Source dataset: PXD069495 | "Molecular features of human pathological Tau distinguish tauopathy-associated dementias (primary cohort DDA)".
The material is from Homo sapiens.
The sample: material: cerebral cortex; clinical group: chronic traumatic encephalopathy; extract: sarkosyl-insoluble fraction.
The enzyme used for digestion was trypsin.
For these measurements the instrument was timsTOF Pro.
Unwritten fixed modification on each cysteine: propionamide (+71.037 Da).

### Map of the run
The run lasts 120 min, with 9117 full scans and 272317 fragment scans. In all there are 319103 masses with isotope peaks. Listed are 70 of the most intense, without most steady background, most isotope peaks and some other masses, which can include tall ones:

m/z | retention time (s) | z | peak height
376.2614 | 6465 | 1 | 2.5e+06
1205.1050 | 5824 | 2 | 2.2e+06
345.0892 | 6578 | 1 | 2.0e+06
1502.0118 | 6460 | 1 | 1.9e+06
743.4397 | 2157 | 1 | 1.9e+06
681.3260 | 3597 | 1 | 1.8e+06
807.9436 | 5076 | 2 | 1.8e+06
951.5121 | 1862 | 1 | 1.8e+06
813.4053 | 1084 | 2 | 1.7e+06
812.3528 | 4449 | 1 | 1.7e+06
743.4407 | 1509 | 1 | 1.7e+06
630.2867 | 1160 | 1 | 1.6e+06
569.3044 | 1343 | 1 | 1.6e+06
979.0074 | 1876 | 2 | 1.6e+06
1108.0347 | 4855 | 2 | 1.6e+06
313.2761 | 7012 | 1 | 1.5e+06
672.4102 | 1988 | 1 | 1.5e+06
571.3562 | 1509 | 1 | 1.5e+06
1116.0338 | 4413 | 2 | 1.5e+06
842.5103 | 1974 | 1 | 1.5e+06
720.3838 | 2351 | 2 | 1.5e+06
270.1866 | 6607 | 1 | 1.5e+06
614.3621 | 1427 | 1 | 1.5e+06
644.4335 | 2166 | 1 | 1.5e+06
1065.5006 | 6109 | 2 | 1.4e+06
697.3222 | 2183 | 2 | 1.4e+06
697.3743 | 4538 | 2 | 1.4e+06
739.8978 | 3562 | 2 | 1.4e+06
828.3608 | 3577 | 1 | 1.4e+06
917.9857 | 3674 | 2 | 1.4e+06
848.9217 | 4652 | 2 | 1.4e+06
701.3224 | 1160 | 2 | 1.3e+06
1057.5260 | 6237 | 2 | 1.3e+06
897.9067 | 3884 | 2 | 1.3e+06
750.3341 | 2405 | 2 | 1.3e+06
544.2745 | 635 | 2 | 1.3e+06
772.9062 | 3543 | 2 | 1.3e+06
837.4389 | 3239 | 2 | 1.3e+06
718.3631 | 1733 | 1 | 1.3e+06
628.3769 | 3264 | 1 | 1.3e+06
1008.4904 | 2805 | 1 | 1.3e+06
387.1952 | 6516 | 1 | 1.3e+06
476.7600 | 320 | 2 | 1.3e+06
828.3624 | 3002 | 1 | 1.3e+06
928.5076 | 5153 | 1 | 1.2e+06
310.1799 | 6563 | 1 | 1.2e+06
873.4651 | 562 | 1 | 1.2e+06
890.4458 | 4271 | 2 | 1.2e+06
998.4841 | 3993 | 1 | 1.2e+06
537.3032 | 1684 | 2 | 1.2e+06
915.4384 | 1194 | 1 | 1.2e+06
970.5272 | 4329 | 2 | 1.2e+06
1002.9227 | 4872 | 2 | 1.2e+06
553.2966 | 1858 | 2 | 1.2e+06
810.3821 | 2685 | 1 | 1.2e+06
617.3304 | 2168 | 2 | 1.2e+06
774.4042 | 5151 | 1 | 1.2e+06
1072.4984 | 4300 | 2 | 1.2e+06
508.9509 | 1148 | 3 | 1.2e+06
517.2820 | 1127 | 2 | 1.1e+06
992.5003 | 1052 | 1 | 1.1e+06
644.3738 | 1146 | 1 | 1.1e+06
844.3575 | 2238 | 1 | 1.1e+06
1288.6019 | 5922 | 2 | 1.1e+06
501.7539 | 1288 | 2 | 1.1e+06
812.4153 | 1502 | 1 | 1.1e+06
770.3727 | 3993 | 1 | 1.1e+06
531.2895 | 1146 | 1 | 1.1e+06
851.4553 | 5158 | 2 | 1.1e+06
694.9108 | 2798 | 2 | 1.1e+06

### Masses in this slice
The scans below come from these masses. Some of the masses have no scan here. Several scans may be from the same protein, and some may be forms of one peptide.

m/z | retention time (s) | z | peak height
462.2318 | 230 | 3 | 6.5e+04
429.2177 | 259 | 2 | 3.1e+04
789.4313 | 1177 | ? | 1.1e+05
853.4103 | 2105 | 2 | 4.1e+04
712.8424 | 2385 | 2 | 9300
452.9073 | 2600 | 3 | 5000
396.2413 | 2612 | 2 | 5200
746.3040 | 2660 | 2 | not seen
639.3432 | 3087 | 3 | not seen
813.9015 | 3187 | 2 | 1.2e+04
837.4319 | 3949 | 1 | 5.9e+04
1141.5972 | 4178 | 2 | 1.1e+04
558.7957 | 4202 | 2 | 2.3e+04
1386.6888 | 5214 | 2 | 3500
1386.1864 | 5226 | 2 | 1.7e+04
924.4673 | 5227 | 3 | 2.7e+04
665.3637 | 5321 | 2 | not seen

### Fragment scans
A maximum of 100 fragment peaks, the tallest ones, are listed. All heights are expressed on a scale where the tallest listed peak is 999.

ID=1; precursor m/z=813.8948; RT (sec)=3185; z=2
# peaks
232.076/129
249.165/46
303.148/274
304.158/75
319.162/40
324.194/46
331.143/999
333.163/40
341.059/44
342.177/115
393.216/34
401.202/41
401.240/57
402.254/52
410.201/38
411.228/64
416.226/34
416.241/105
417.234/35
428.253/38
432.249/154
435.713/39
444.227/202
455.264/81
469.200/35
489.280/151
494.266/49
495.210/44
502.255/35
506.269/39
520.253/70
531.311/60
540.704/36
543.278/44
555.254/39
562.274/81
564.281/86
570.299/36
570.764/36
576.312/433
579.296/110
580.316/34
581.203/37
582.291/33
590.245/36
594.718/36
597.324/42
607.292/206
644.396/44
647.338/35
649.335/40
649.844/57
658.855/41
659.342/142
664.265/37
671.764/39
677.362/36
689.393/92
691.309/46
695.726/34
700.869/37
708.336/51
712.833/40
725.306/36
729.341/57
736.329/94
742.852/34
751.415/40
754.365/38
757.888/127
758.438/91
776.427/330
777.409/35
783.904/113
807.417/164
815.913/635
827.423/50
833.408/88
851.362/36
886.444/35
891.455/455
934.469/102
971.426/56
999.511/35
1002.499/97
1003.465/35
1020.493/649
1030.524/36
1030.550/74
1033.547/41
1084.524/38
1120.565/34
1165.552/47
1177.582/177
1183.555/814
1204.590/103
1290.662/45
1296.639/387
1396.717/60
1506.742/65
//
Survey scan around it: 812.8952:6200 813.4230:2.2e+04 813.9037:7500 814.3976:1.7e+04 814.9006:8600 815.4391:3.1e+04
What each peak is:
y4	489.280
y5	576.312
y6	689.393
y7	776.427
y8	891.455
y9	1020.493
y10	1183.555
y11	1296.639
b2	232.076
b3	331.143
b4	444.227
b5	607.292
b6	736.329
b7	851.362
y9-H2O	1002.499
y9-NH3	1003.465
y10-H2O	1165.552
a3	303.148
a5	579.296
a6	708.336
Sequences that fit:
- CGVLYEDSLSSQVR - 99%

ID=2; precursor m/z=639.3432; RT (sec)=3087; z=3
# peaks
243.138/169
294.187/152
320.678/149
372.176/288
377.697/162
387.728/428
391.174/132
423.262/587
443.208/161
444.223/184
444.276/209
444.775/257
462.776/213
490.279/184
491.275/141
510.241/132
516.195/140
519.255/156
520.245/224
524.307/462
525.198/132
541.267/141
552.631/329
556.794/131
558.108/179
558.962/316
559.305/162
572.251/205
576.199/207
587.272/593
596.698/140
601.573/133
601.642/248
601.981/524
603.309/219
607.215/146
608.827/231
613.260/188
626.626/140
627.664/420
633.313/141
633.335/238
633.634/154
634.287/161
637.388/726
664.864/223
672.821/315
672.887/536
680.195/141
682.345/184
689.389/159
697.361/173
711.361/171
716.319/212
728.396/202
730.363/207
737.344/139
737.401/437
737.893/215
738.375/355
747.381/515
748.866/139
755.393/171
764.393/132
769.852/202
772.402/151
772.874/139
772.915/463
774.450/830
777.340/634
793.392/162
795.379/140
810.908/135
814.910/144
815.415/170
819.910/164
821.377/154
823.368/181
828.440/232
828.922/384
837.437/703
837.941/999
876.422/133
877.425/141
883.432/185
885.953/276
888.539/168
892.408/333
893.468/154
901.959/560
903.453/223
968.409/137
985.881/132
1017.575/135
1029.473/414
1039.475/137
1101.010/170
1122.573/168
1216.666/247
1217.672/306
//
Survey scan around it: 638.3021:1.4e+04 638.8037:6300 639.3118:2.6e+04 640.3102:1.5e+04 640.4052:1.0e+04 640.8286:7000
What each peak is:
y3	423.262
y4	524.307
y5	637.388
y6	774.450
y6^2+	387.728
y7^2+	444.276
y10	1216.666
y10^2+	608.827
y11^2+	672.887
y12^2+	737.401
y13^2+	772.915
y14^2+	837.437
y15^2+	901.959
y15^3+	601.642
b2	243.138
b3	372.176
b4	443.208
b5	572.251
b9	1029.473
b13^2+	747.381
b14^2+	828.922
y12-H2O^2+	728.396
y13-NH3^2+	764.393
y14-H2O^2+	828.440
b6-H2O	682.345
b13-H2O^2+	738.375
b14-H2O^2+	819.910
p-H2O^3+	633.335
y15^3+ M+1	601.981
y14^2+ M+1	837.941
y10 M+1	1217.672
Sequences that fit:
- LEEAEKEAELHLTYLK - 99%

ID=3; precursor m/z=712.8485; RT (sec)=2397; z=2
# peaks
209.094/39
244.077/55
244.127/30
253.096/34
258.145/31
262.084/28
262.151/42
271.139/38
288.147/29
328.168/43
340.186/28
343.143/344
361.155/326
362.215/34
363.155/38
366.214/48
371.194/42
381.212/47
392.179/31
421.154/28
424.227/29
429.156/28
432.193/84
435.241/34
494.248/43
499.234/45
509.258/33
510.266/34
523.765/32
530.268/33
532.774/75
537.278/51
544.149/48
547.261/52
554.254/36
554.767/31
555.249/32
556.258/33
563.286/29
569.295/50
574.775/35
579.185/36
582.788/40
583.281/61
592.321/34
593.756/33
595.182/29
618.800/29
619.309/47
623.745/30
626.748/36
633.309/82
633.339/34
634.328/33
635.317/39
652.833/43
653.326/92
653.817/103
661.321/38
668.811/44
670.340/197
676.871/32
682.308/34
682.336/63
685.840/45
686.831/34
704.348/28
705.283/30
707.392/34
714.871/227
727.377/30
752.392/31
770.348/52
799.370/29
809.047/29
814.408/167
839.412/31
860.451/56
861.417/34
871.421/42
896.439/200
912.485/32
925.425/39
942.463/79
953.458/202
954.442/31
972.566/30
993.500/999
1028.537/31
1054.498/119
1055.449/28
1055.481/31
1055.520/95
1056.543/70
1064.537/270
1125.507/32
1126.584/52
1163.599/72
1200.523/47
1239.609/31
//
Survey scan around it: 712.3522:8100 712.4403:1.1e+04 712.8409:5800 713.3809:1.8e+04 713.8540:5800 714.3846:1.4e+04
What each peak is:
y2	262.151
y4	554.254
y5	653.326
y6	752.392
y7	839.412
y8	896.439
y9	993.500
y10	1064.537
y10^2+	532.774
y11	1163.599
b2	262.084
b3	361.155
b4	432.193
b9	871.421
y5-H2O	635.317
y10-H2O^2+	523.765
b2-H2O	244.077
b3-H2O	343.143
int GSV	244.127
int SVA	258.145
int VEY	392.179
int PGSVVE	569.295
Sequences that fit:
- CSVAPGSVVEYSR - 99%

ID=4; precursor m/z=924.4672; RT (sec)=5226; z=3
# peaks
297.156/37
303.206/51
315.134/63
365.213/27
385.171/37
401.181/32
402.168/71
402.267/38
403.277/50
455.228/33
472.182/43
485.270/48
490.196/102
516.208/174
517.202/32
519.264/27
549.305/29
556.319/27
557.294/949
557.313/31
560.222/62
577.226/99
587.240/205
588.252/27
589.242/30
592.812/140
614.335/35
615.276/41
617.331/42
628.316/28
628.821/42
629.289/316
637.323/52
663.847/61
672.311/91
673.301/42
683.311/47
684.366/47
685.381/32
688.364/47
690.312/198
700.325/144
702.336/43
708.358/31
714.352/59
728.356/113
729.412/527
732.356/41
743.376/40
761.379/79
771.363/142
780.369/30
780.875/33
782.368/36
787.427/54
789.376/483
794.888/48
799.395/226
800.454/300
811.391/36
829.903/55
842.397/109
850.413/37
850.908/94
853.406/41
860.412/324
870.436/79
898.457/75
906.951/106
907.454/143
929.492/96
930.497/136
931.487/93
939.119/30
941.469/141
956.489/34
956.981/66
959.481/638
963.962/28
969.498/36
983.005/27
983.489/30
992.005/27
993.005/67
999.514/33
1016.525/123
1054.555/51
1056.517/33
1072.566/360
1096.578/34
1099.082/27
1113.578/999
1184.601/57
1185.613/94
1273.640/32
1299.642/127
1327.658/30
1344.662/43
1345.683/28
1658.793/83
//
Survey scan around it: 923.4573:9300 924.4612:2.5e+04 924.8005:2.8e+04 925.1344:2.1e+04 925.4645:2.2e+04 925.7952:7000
What each peak is:
y3	303.206
y4	402.267
y7	729.412
y7^2+	365.213
y8	800.454
y9	929.492
y10	1016.525
y11	1113.578
y11^2+	557.294
y12	1184.601
y12^2+	592.812
y13	1299.642
y14^2+	714.352
y17^2+	850.413
y18^2+	906.951
y19^2+	956.489
y20^2+	992.005
b5	490.196
b6	577.226
b7	690.312
b8	789.376
b9	860.412
b10	959.481
b11	1072.566
b13	1273.640
b14	1344.662
b17	1658.793
y10-NH3	999.514
y20-H2O^2+	983.005
y20-NH3^2+	983.489
b5-H2O	472.182
b8-H2O	771.363
b9-H2O	842.397
b10-H2O	941.469
b11-H2O	1054.555
b14-NH3	1327.658
a8	761.379
a10	931.487
int APSE	385.171
int NSAQ	401.181
y18^2+ M+1	907.454
Sequences that fit:
- GDGPYSLVAVINSAQDAPSEAPTEVGVK - 99%

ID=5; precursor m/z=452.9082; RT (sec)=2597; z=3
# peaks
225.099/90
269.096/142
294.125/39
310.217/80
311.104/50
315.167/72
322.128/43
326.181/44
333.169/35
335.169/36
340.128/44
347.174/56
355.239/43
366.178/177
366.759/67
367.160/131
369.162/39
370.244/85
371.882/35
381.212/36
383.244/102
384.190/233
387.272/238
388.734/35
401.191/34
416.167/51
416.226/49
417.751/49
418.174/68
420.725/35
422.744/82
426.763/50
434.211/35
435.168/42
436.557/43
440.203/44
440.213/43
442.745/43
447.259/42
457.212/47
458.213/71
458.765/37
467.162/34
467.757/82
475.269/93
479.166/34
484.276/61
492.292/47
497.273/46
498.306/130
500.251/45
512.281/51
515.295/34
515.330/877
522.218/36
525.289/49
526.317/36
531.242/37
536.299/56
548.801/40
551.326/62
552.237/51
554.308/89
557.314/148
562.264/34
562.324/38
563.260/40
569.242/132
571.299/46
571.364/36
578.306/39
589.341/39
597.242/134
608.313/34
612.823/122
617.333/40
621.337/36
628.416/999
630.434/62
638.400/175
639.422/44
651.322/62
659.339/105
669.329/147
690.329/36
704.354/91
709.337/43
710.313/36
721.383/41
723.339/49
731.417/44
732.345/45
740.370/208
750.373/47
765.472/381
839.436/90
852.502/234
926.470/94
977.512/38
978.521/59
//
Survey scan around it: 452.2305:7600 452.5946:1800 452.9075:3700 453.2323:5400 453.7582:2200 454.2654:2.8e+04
What each peak is:
y3	387.272
y4	515.330
y5	628.416
y6	765.472
y6^2+	383.244
y7	852.502
y7^2+	426.763
y9^2+	557.314
y10^2+	621.337
y3-NH3	370.244
y4-NH3	498.306
y7-H2O^2+	417.751
y8-NH3^2+	475.269
y9-NH3^2+	548.801
y10-NH3^2+	612.823
int SH	225.099
int HIQL	492.292
Sequences that fit:
- DQFNSHIQLVR - 99%

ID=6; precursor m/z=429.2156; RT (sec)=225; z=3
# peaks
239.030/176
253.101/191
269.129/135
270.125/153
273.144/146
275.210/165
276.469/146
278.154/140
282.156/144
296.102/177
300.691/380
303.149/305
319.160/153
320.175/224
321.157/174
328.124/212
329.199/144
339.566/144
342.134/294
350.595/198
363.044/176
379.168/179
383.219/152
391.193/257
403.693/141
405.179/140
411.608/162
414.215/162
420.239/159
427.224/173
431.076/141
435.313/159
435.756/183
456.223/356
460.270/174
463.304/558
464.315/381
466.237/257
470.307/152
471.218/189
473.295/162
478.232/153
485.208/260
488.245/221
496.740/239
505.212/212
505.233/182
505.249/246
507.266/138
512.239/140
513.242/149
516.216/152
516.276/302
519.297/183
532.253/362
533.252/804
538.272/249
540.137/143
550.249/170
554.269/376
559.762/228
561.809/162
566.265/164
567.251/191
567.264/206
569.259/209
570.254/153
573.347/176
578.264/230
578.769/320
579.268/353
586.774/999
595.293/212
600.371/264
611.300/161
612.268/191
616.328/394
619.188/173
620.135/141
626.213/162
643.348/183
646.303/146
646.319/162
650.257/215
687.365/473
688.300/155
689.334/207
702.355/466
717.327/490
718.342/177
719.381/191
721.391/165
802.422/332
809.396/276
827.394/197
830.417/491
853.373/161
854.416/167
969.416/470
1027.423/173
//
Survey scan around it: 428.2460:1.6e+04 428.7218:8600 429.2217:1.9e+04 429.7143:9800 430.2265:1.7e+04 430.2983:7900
What each peak is:
y3	319.160
y4	456.223
y6^2+	321.157
y8	853.373
y9^2+	505.249
y10^2+	586.774
b6	702.355
b7	830.417
b10^2+	570.254
y5-H2O	566.265
y5-NH3	567.251
y9-NH3^2+	496.740
y10-NH3^2+	578.264
a7	802.422
y10-NH3^2+ M+1	578.769
y10-NH3^2+ M+2	579.268
Sequences that fit:
- LYRPDGQHDGK - 99%

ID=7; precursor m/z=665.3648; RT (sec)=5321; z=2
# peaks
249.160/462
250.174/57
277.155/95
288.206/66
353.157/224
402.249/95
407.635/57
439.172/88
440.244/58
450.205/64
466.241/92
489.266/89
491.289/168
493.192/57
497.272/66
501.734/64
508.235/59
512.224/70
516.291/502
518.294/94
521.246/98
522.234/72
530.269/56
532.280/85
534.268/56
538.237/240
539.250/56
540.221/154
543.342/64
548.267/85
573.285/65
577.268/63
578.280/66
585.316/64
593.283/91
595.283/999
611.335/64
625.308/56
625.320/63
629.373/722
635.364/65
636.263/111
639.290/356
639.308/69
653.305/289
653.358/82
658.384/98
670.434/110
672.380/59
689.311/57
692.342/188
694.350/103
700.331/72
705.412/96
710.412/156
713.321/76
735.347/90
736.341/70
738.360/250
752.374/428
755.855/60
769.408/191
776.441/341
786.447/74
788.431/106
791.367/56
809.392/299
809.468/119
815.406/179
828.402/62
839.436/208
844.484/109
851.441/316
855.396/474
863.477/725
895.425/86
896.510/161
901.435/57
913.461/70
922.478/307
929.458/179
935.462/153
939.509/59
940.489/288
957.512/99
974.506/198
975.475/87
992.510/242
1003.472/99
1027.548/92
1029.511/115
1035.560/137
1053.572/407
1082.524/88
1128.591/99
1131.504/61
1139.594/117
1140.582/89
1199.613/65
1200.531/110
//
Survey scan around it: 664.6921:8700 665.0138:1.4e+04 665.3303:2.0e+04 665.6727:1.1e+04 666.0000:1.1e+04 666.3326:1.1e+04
What each peak is:
y6	653.358
y7	839.436
y8	940.489
y9	1053.572
b2	277.155
b4	491.289
b7	929.458
y8-H2O	922.478
y9-H2O	1035.560
y9-H2O^2+	518.294
a2	249.160
Sequences that fit:
- YIITWDHVVAL - 99%

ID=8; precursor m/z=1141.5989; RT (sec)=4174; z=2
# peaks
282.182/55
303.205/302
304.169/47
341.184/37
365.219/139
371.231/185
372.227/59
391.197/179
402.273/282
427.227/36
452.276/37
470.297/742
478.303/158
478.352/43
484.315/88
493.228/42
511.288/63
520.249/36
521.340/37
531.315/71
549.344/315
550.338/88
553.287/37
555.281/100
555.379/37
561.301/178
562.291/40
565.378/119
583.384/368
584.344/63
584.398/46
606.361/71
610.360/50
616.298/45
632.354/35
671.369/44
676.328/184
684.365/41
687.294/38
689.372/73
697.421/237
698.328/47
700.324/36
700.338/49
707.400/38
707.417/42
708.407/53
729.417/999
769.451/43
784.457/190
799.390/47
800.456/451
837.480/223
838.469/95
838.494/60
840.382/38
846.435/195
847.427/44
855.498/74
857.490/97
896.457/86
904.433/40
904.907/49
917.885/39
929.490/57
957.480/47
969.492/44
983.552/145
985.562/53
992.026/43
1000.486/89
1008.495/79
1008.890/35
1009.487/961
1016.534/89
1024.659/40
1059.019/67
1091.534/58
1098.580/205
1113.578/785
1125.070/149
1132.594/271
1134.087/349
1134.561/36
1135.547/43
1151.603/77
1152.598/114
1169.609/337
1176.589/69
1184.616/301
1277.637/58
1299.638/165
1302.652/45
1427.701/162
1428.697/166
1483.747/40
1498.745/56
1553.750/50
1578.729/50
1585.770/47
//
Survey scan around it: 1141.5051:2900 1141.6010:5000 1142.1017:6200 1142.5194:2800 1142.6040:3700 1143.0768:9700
Compared with scan 4, the neutral mass is about 489.20 Da lighter. The peaks in common include that scan's y4, y7, y8, y9, y10, y11, y12 and y13. Moved by the same mass: that scan's b10 to 470.297 (b5 here), b11 to 583.384 (b6 here), b13 to 784.457 (b8 here), b17 to 1169.609 (b12 here).
What each peak is:
y3	303.205
y4	402.273
y5	531.315
y6	632.354
y7	729.417
y8	800.456
y9	929.490
y10	1016.534
y11	1113.578
y12	1184.616
y13	1299.638
y14	1427.701
y15	1498.745
y16	1585.770
b4	371.231
b5	470.297
b6	583.384
b7	697.421
b8	784.457
b9	855.498
b10	983.552
b11	1098.580
b12	1169.609
b16	1553.750
b3-H2O	282.182
b6-H2O	565.378
b9-H2O	837.480
b9-NH3	838.469
b12-H2O	1151.603
b12-NH3	1152.598
p-H2O^2+	1132.594
y14 M+1	1428.697
Sequences that fit:
- SLVAVINSAQDAPSEAPTEVGVK - 99%

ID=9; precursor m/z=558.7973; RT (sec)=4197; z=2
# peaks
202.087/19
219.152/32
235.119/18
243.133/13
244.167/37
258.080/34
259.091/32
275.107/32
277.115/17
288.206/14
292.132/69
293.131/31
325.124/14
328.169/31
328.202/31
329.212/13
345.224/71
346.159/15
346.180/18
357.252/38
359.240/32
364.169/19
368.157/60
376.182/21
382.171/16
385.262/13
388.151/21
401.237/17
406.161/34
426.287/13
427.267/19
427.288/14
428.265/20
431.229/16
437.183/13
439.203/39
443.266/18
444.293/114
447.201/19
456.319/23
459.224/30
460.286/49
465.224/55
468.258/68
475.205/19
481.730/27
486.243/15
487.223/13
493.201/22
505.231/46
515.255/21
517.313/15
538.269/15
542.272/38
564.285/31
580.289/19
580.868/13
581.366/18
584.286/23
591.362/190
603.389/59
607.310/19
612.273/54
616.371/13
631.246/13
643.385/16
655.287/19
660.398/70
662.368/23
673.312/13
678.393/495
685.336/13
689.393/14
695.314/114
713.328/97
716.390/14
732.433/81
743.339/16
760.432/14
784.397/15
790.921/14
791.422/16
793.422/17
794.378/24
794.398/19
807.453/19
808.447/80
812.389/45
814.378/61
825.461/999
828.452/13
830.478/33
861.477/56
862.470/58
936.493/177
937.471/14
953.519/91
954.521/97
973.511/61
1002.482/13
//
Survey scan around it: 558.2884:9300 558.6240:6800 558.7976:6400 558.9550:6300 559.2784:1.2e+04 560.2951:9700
What each peak is:
y2	288.206
y3	345.224
y4	444.293
y5	591.362
y6	678.393
y7	825.461
y8	953.519
b2	292.132
y3-NH3	328.202
y4-NH3	427.267
y7-H2O	807.453
y8-NH3	936.493
y8-H2O^2+	468.258
b5-H2O	655.287
y8 M+1	954.521
Sequences that fit:
- YQFSFVGLR - 99%

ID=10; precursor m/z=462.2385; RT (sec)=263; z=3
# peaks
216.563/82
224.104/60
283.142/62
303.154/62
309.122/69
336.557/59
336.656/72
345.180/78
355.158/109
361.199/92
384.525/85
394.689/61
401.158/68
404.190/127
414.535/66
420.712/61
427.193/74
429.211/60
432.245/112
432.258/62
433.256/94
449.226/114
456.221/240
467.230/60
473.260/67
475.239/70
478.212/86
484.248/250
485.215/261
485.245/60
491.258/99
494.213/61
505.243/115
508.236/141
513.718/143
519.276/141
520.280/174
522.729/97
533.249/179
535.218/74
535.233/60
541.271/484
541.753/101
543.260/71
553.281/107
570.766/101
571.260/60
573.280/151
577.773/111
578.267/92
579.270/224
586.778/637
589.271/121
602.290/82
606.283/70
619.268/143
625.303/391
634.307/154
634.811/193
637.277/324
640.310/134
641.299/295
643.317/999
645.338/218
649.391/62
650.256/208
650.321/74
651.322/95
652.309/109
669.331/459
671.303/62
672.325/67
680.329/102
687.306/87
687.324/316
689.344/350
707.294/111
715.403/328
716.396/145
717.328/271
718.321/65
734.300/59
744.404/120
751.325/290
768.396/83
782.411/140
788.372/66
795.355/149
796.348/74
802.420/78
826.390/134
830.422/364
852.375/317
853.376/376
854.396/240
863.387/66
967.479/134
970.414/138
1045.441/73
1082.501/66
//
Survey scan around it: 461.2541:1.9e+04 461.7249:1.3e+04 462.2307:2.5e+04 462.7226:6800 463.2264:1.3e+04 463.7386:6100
Relative to scan 6, the neutral mass is about 99.07 Da heavier. The peaks in common include that scan's y4, y8, y9^2+ and y10^2+.
What each peak is:
y4	456.221
y6	641.299
y8	853.376
y8^2+	427.193
y9^2+	505.243
y10^2+	586.778
y11^2+	643.317
y11^3+	429.211
b6	744.404
y10-H2O^2+	577.773
y10-NH3^2+	578.267
y11-H2O^2+	634.307
int LYR	433.256
int PDGQHD	650.256
y11-H2O^2+ M+1	634.811
Sequences that fit:
- VLYRPDGQHDGK - 99%

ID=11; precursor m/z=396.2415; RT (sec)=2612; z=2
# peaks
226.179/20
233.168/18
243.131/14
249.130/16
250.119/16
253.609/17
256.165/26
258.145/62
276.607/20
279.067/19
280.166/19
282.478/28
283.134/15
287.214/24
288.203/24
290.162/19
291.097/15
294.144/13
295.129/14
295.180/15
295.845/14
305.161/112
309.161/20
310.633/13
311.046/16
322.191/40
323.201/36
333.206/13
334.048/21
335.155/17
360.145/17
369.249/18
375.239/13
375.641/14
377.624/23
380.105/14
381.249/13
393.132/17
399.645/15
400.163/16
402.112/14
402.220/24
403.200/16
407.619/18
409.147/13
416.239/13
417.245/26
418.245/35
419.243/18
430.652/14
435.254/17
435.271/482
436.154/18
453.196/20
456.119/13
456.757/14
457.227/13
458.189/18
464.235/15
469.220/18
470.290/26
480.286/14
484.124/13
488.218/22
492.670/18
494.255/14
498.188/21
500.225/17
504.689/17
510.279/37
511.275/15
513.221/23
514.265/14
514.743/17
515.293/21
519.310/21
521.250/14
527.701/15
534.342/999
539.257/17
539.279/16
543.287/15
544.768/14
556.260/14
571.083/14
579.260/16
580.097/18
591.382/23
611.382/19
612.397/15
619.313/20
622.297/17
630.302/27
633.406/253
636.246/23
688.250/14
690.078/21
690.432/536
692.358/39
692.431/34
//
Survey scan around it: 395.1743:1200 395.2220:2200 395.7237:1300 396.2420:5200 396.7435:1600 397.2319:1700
What each peak is:
y2	322.191
y3	435.271
y4	534.342
y5	633.406
y6	690.432
b3	258.145
b5	470.290
y2-NH3	305.161
y3-NH3	418.245
int GVV	256.165
int GVVL	369.249
Sequences that fit:
- TGVVLFR - 98%

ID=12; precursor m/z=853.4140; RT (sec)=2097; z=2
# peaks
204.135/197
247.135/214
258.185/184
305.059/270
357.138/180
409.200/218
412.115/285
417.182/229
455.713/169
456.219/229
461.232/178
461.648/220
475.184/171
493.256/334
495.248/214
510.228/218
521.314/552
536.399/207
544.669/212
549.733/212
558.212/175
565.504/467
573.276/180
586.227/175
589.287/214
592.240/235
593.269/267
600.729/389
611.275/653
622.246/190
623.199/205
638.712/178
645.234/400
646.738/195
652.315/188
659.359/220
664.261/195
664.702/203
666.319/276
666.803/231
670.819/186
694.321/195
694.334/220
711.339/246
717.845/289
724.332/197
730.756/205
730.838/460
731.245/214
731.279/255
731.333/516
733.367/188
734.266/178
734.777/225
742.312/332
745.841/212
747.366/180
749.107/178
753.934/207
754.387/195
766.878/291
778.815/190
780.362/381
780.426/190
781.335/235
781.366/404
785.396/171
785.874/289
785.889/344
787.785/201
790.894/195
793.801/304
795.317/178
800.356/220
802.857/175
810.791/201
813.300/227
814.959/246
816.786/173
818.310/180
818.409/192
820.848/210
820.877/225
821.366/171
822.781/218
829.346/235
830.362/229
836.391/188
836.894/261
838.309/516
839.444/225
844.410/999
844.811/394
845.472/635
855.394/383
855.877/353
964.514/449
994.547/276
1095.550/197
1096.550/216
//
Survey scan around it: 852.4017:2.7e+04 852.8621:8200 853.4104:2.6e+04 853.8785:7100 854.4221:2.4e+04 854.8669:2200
What each peak is:
y4	521.314
y7	780.426
y9	964.514
y10	1095.550
b4	510.228
b5	611.275
b6	742.312
b7	829.346
b11^2+	593.269
b12^2+	666.803
b13^2+	730.838
b14^2+	780.362
p-H2O^2+	844.410
b13^2+ M+1	731.333
y10 M+1	1096.550
Sequences that fit:
- HKDETMSPSTAFQVK - 98%

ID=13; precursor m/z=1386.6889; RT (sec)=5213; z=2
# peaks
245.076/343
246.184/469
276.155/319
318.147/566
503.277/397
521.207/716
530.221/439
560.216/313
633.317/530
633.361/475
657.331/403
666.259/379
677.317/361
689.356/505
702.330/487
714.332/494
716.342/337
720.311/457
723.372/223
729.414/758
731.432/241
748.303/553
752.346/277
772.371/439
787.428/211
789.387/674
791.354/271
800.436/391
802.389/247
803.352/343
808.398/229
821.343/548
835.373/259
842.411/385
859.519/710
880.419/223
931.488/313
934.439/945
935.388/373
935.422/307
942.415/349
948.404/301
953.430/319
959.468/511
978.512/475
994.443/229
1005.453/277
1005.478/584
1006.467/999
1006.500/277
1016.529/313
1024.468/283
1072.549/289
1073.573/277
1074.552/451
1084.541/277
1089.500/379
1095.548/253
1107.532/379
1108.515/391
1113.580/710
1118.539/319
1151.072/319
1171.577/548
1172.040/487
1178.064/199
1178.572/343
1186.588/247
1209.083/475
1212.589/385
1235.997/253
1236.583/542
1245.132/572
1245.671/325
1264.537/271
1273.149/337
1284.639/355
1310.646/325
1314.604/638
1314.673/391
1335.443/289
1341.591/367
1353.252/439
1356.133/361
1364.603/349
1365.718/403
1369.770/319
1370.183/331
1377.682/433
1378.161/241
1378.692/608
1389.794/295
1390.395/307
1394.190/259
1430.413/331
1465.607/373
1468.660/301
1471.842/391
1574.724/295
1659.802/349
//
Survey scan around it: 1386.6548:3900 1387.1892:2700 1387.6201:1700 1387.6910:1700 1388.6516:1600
What each peak is:
y2	246.184
y7	729.414
y8	800.436
y10	1016.529
y11	1113.580
b8	789.387
b10	959.468
b11	1072.549
b17	1659.802
y11-H2O	1095.548
b9-H2O	842.411
a10	931.488
p-H2O^2+	1377.682
p-NH3^2+	1378.161
Sequences that fit:
- GDGPYSLVAVIN(deam)SAQDAPSEAPTEVGVK - 25%
- GDGPYSLVAVINSAQ(deam)DAPSEAPTEVGVK - 5%
- anything else - 70%
The fragments leave the site open.

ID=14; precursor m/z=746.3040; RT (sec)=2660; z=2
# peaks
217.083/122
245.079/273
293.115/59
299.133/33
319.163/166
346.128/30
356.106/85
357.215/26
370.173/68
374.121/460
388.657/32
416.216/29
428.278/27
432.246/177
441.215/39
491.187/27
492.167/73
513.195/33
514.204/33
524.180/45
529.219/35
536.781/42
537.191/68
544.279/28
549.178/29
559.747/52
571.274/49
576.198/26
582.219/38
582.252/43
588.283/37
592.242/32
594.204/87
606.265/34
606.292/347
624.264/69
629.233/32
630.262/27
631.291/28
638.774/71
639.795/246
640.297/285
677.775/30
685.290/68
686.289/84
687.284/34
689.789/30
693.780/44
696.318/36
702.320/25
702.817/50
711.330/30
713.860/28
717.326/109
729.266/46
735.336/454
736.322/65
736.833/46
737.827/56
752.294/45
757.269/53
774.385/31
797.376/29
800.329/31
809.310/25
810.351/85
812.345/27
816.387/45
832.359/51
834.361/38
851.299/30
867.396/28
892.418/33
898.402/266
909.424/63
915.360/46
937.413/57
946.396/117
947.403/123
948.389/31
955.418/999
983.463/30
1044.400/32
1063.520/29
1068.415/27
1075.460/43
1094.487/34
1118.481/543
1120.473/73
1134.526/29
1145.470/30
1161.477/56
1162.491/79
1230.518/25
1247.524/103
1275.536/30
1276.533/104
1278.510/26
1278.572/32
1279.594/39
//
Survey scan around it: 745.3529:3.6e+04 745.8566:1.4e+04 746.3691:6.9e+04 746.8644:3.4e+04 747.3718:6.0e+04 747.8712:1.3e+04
What each peak is:
y3	319.163
y4	432.246
y5	606.292
y6	735.336
y7	898.402
y8	955.418
y9	1118.481
y9^2+	559.747
y10	1247.524
y10^2+	624.264
b2	245.079
b3	374.121
b4	537.191
b5	594.204
b6	757.269
y5-H2O	588.283
y6-H2O	717.326
y8-H2O	937.413
y10-NH3	1230.518
b3-H2O	356.106
b5-H2O	576.198
a2	217.083
a3	346.128
int EY	293.115
int GYEC	524.180
Sequences that fit:
- DEEYGYECLDGK - 99%
Probably mixed in: LTNSQNFDEYMK/2 at m/z 745.34, with b4 416.216, y3 441.215, y5 685.290, y6 832.359, y7 946.396, y10 1275.536

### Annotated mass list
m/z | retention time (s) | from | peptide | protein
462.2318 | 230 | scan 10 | VLYRPDGQHDGK | CNTN1
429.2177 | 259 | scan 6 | LYRPDGQHDGK | CNTN1
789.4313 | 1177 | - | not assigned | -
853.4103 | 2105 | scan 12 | HKDETMSPSTAFQVK | CNTN1
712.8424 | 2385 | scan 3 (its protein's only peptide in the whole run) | CSVAPGSVVEYSR | FPGT (rests on one peptide)
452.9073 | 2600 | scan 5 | DQFNSHIQLVR | RNF214
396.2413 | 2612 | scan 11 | TGVVLFR | SOD3
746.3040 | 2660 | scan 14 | DEEYGYECLDGK | GABRG2
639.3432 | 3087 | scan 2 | LEEAEKEAELHLTYLK | RNF214
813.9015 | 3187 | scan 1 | CGVLYEDSLSSQVR | ITM2C
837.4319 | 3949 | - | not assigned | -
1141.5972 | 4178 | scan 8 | SLVAVINSAQDAPSEAPTEVGVK | CNTN1
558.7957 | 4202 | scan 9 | YQFSFVGLR | GABRG2
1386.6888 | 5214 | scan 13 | GDGPYSLVAVIN(deam)SAQDAPSEAPTEVGVK (only a guess) | CNTN1, if the peptide is right
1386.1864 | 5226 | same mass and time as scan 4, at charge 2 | GDGPYSLVAVINSAQDAPSEAPTEVGVK | CNTN1
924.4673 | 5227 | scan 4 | GDGPYSLVAVINSAQDAPSEAPTEVGVK | CNTN1
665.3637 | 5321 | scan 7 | YIITWDHVVAL | CNTN1

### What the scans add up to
- Scans 2 and 5: 2 peptides of RING finger protein 214 (RNF214, Q8ND24). These scans cover residues 367-382 and 413-423 of its 703 residues.
- Scans 4, 6, 7, 8, 10 and 12: 6 peptides of Contactin-1 (CNTN1, Q12860). These scans cover residues 769-783, 791-818, 921-931 and 942-953 of its 1018 residues. Scan 13 may belong here too.
- Scans 9 and 14: 2 peptides of Gamma-aminobutyric acid receptor subunit gamma-2 (GABRG2, P18507). These scans cover residues 238-246 and 409-420 of its 475 residues.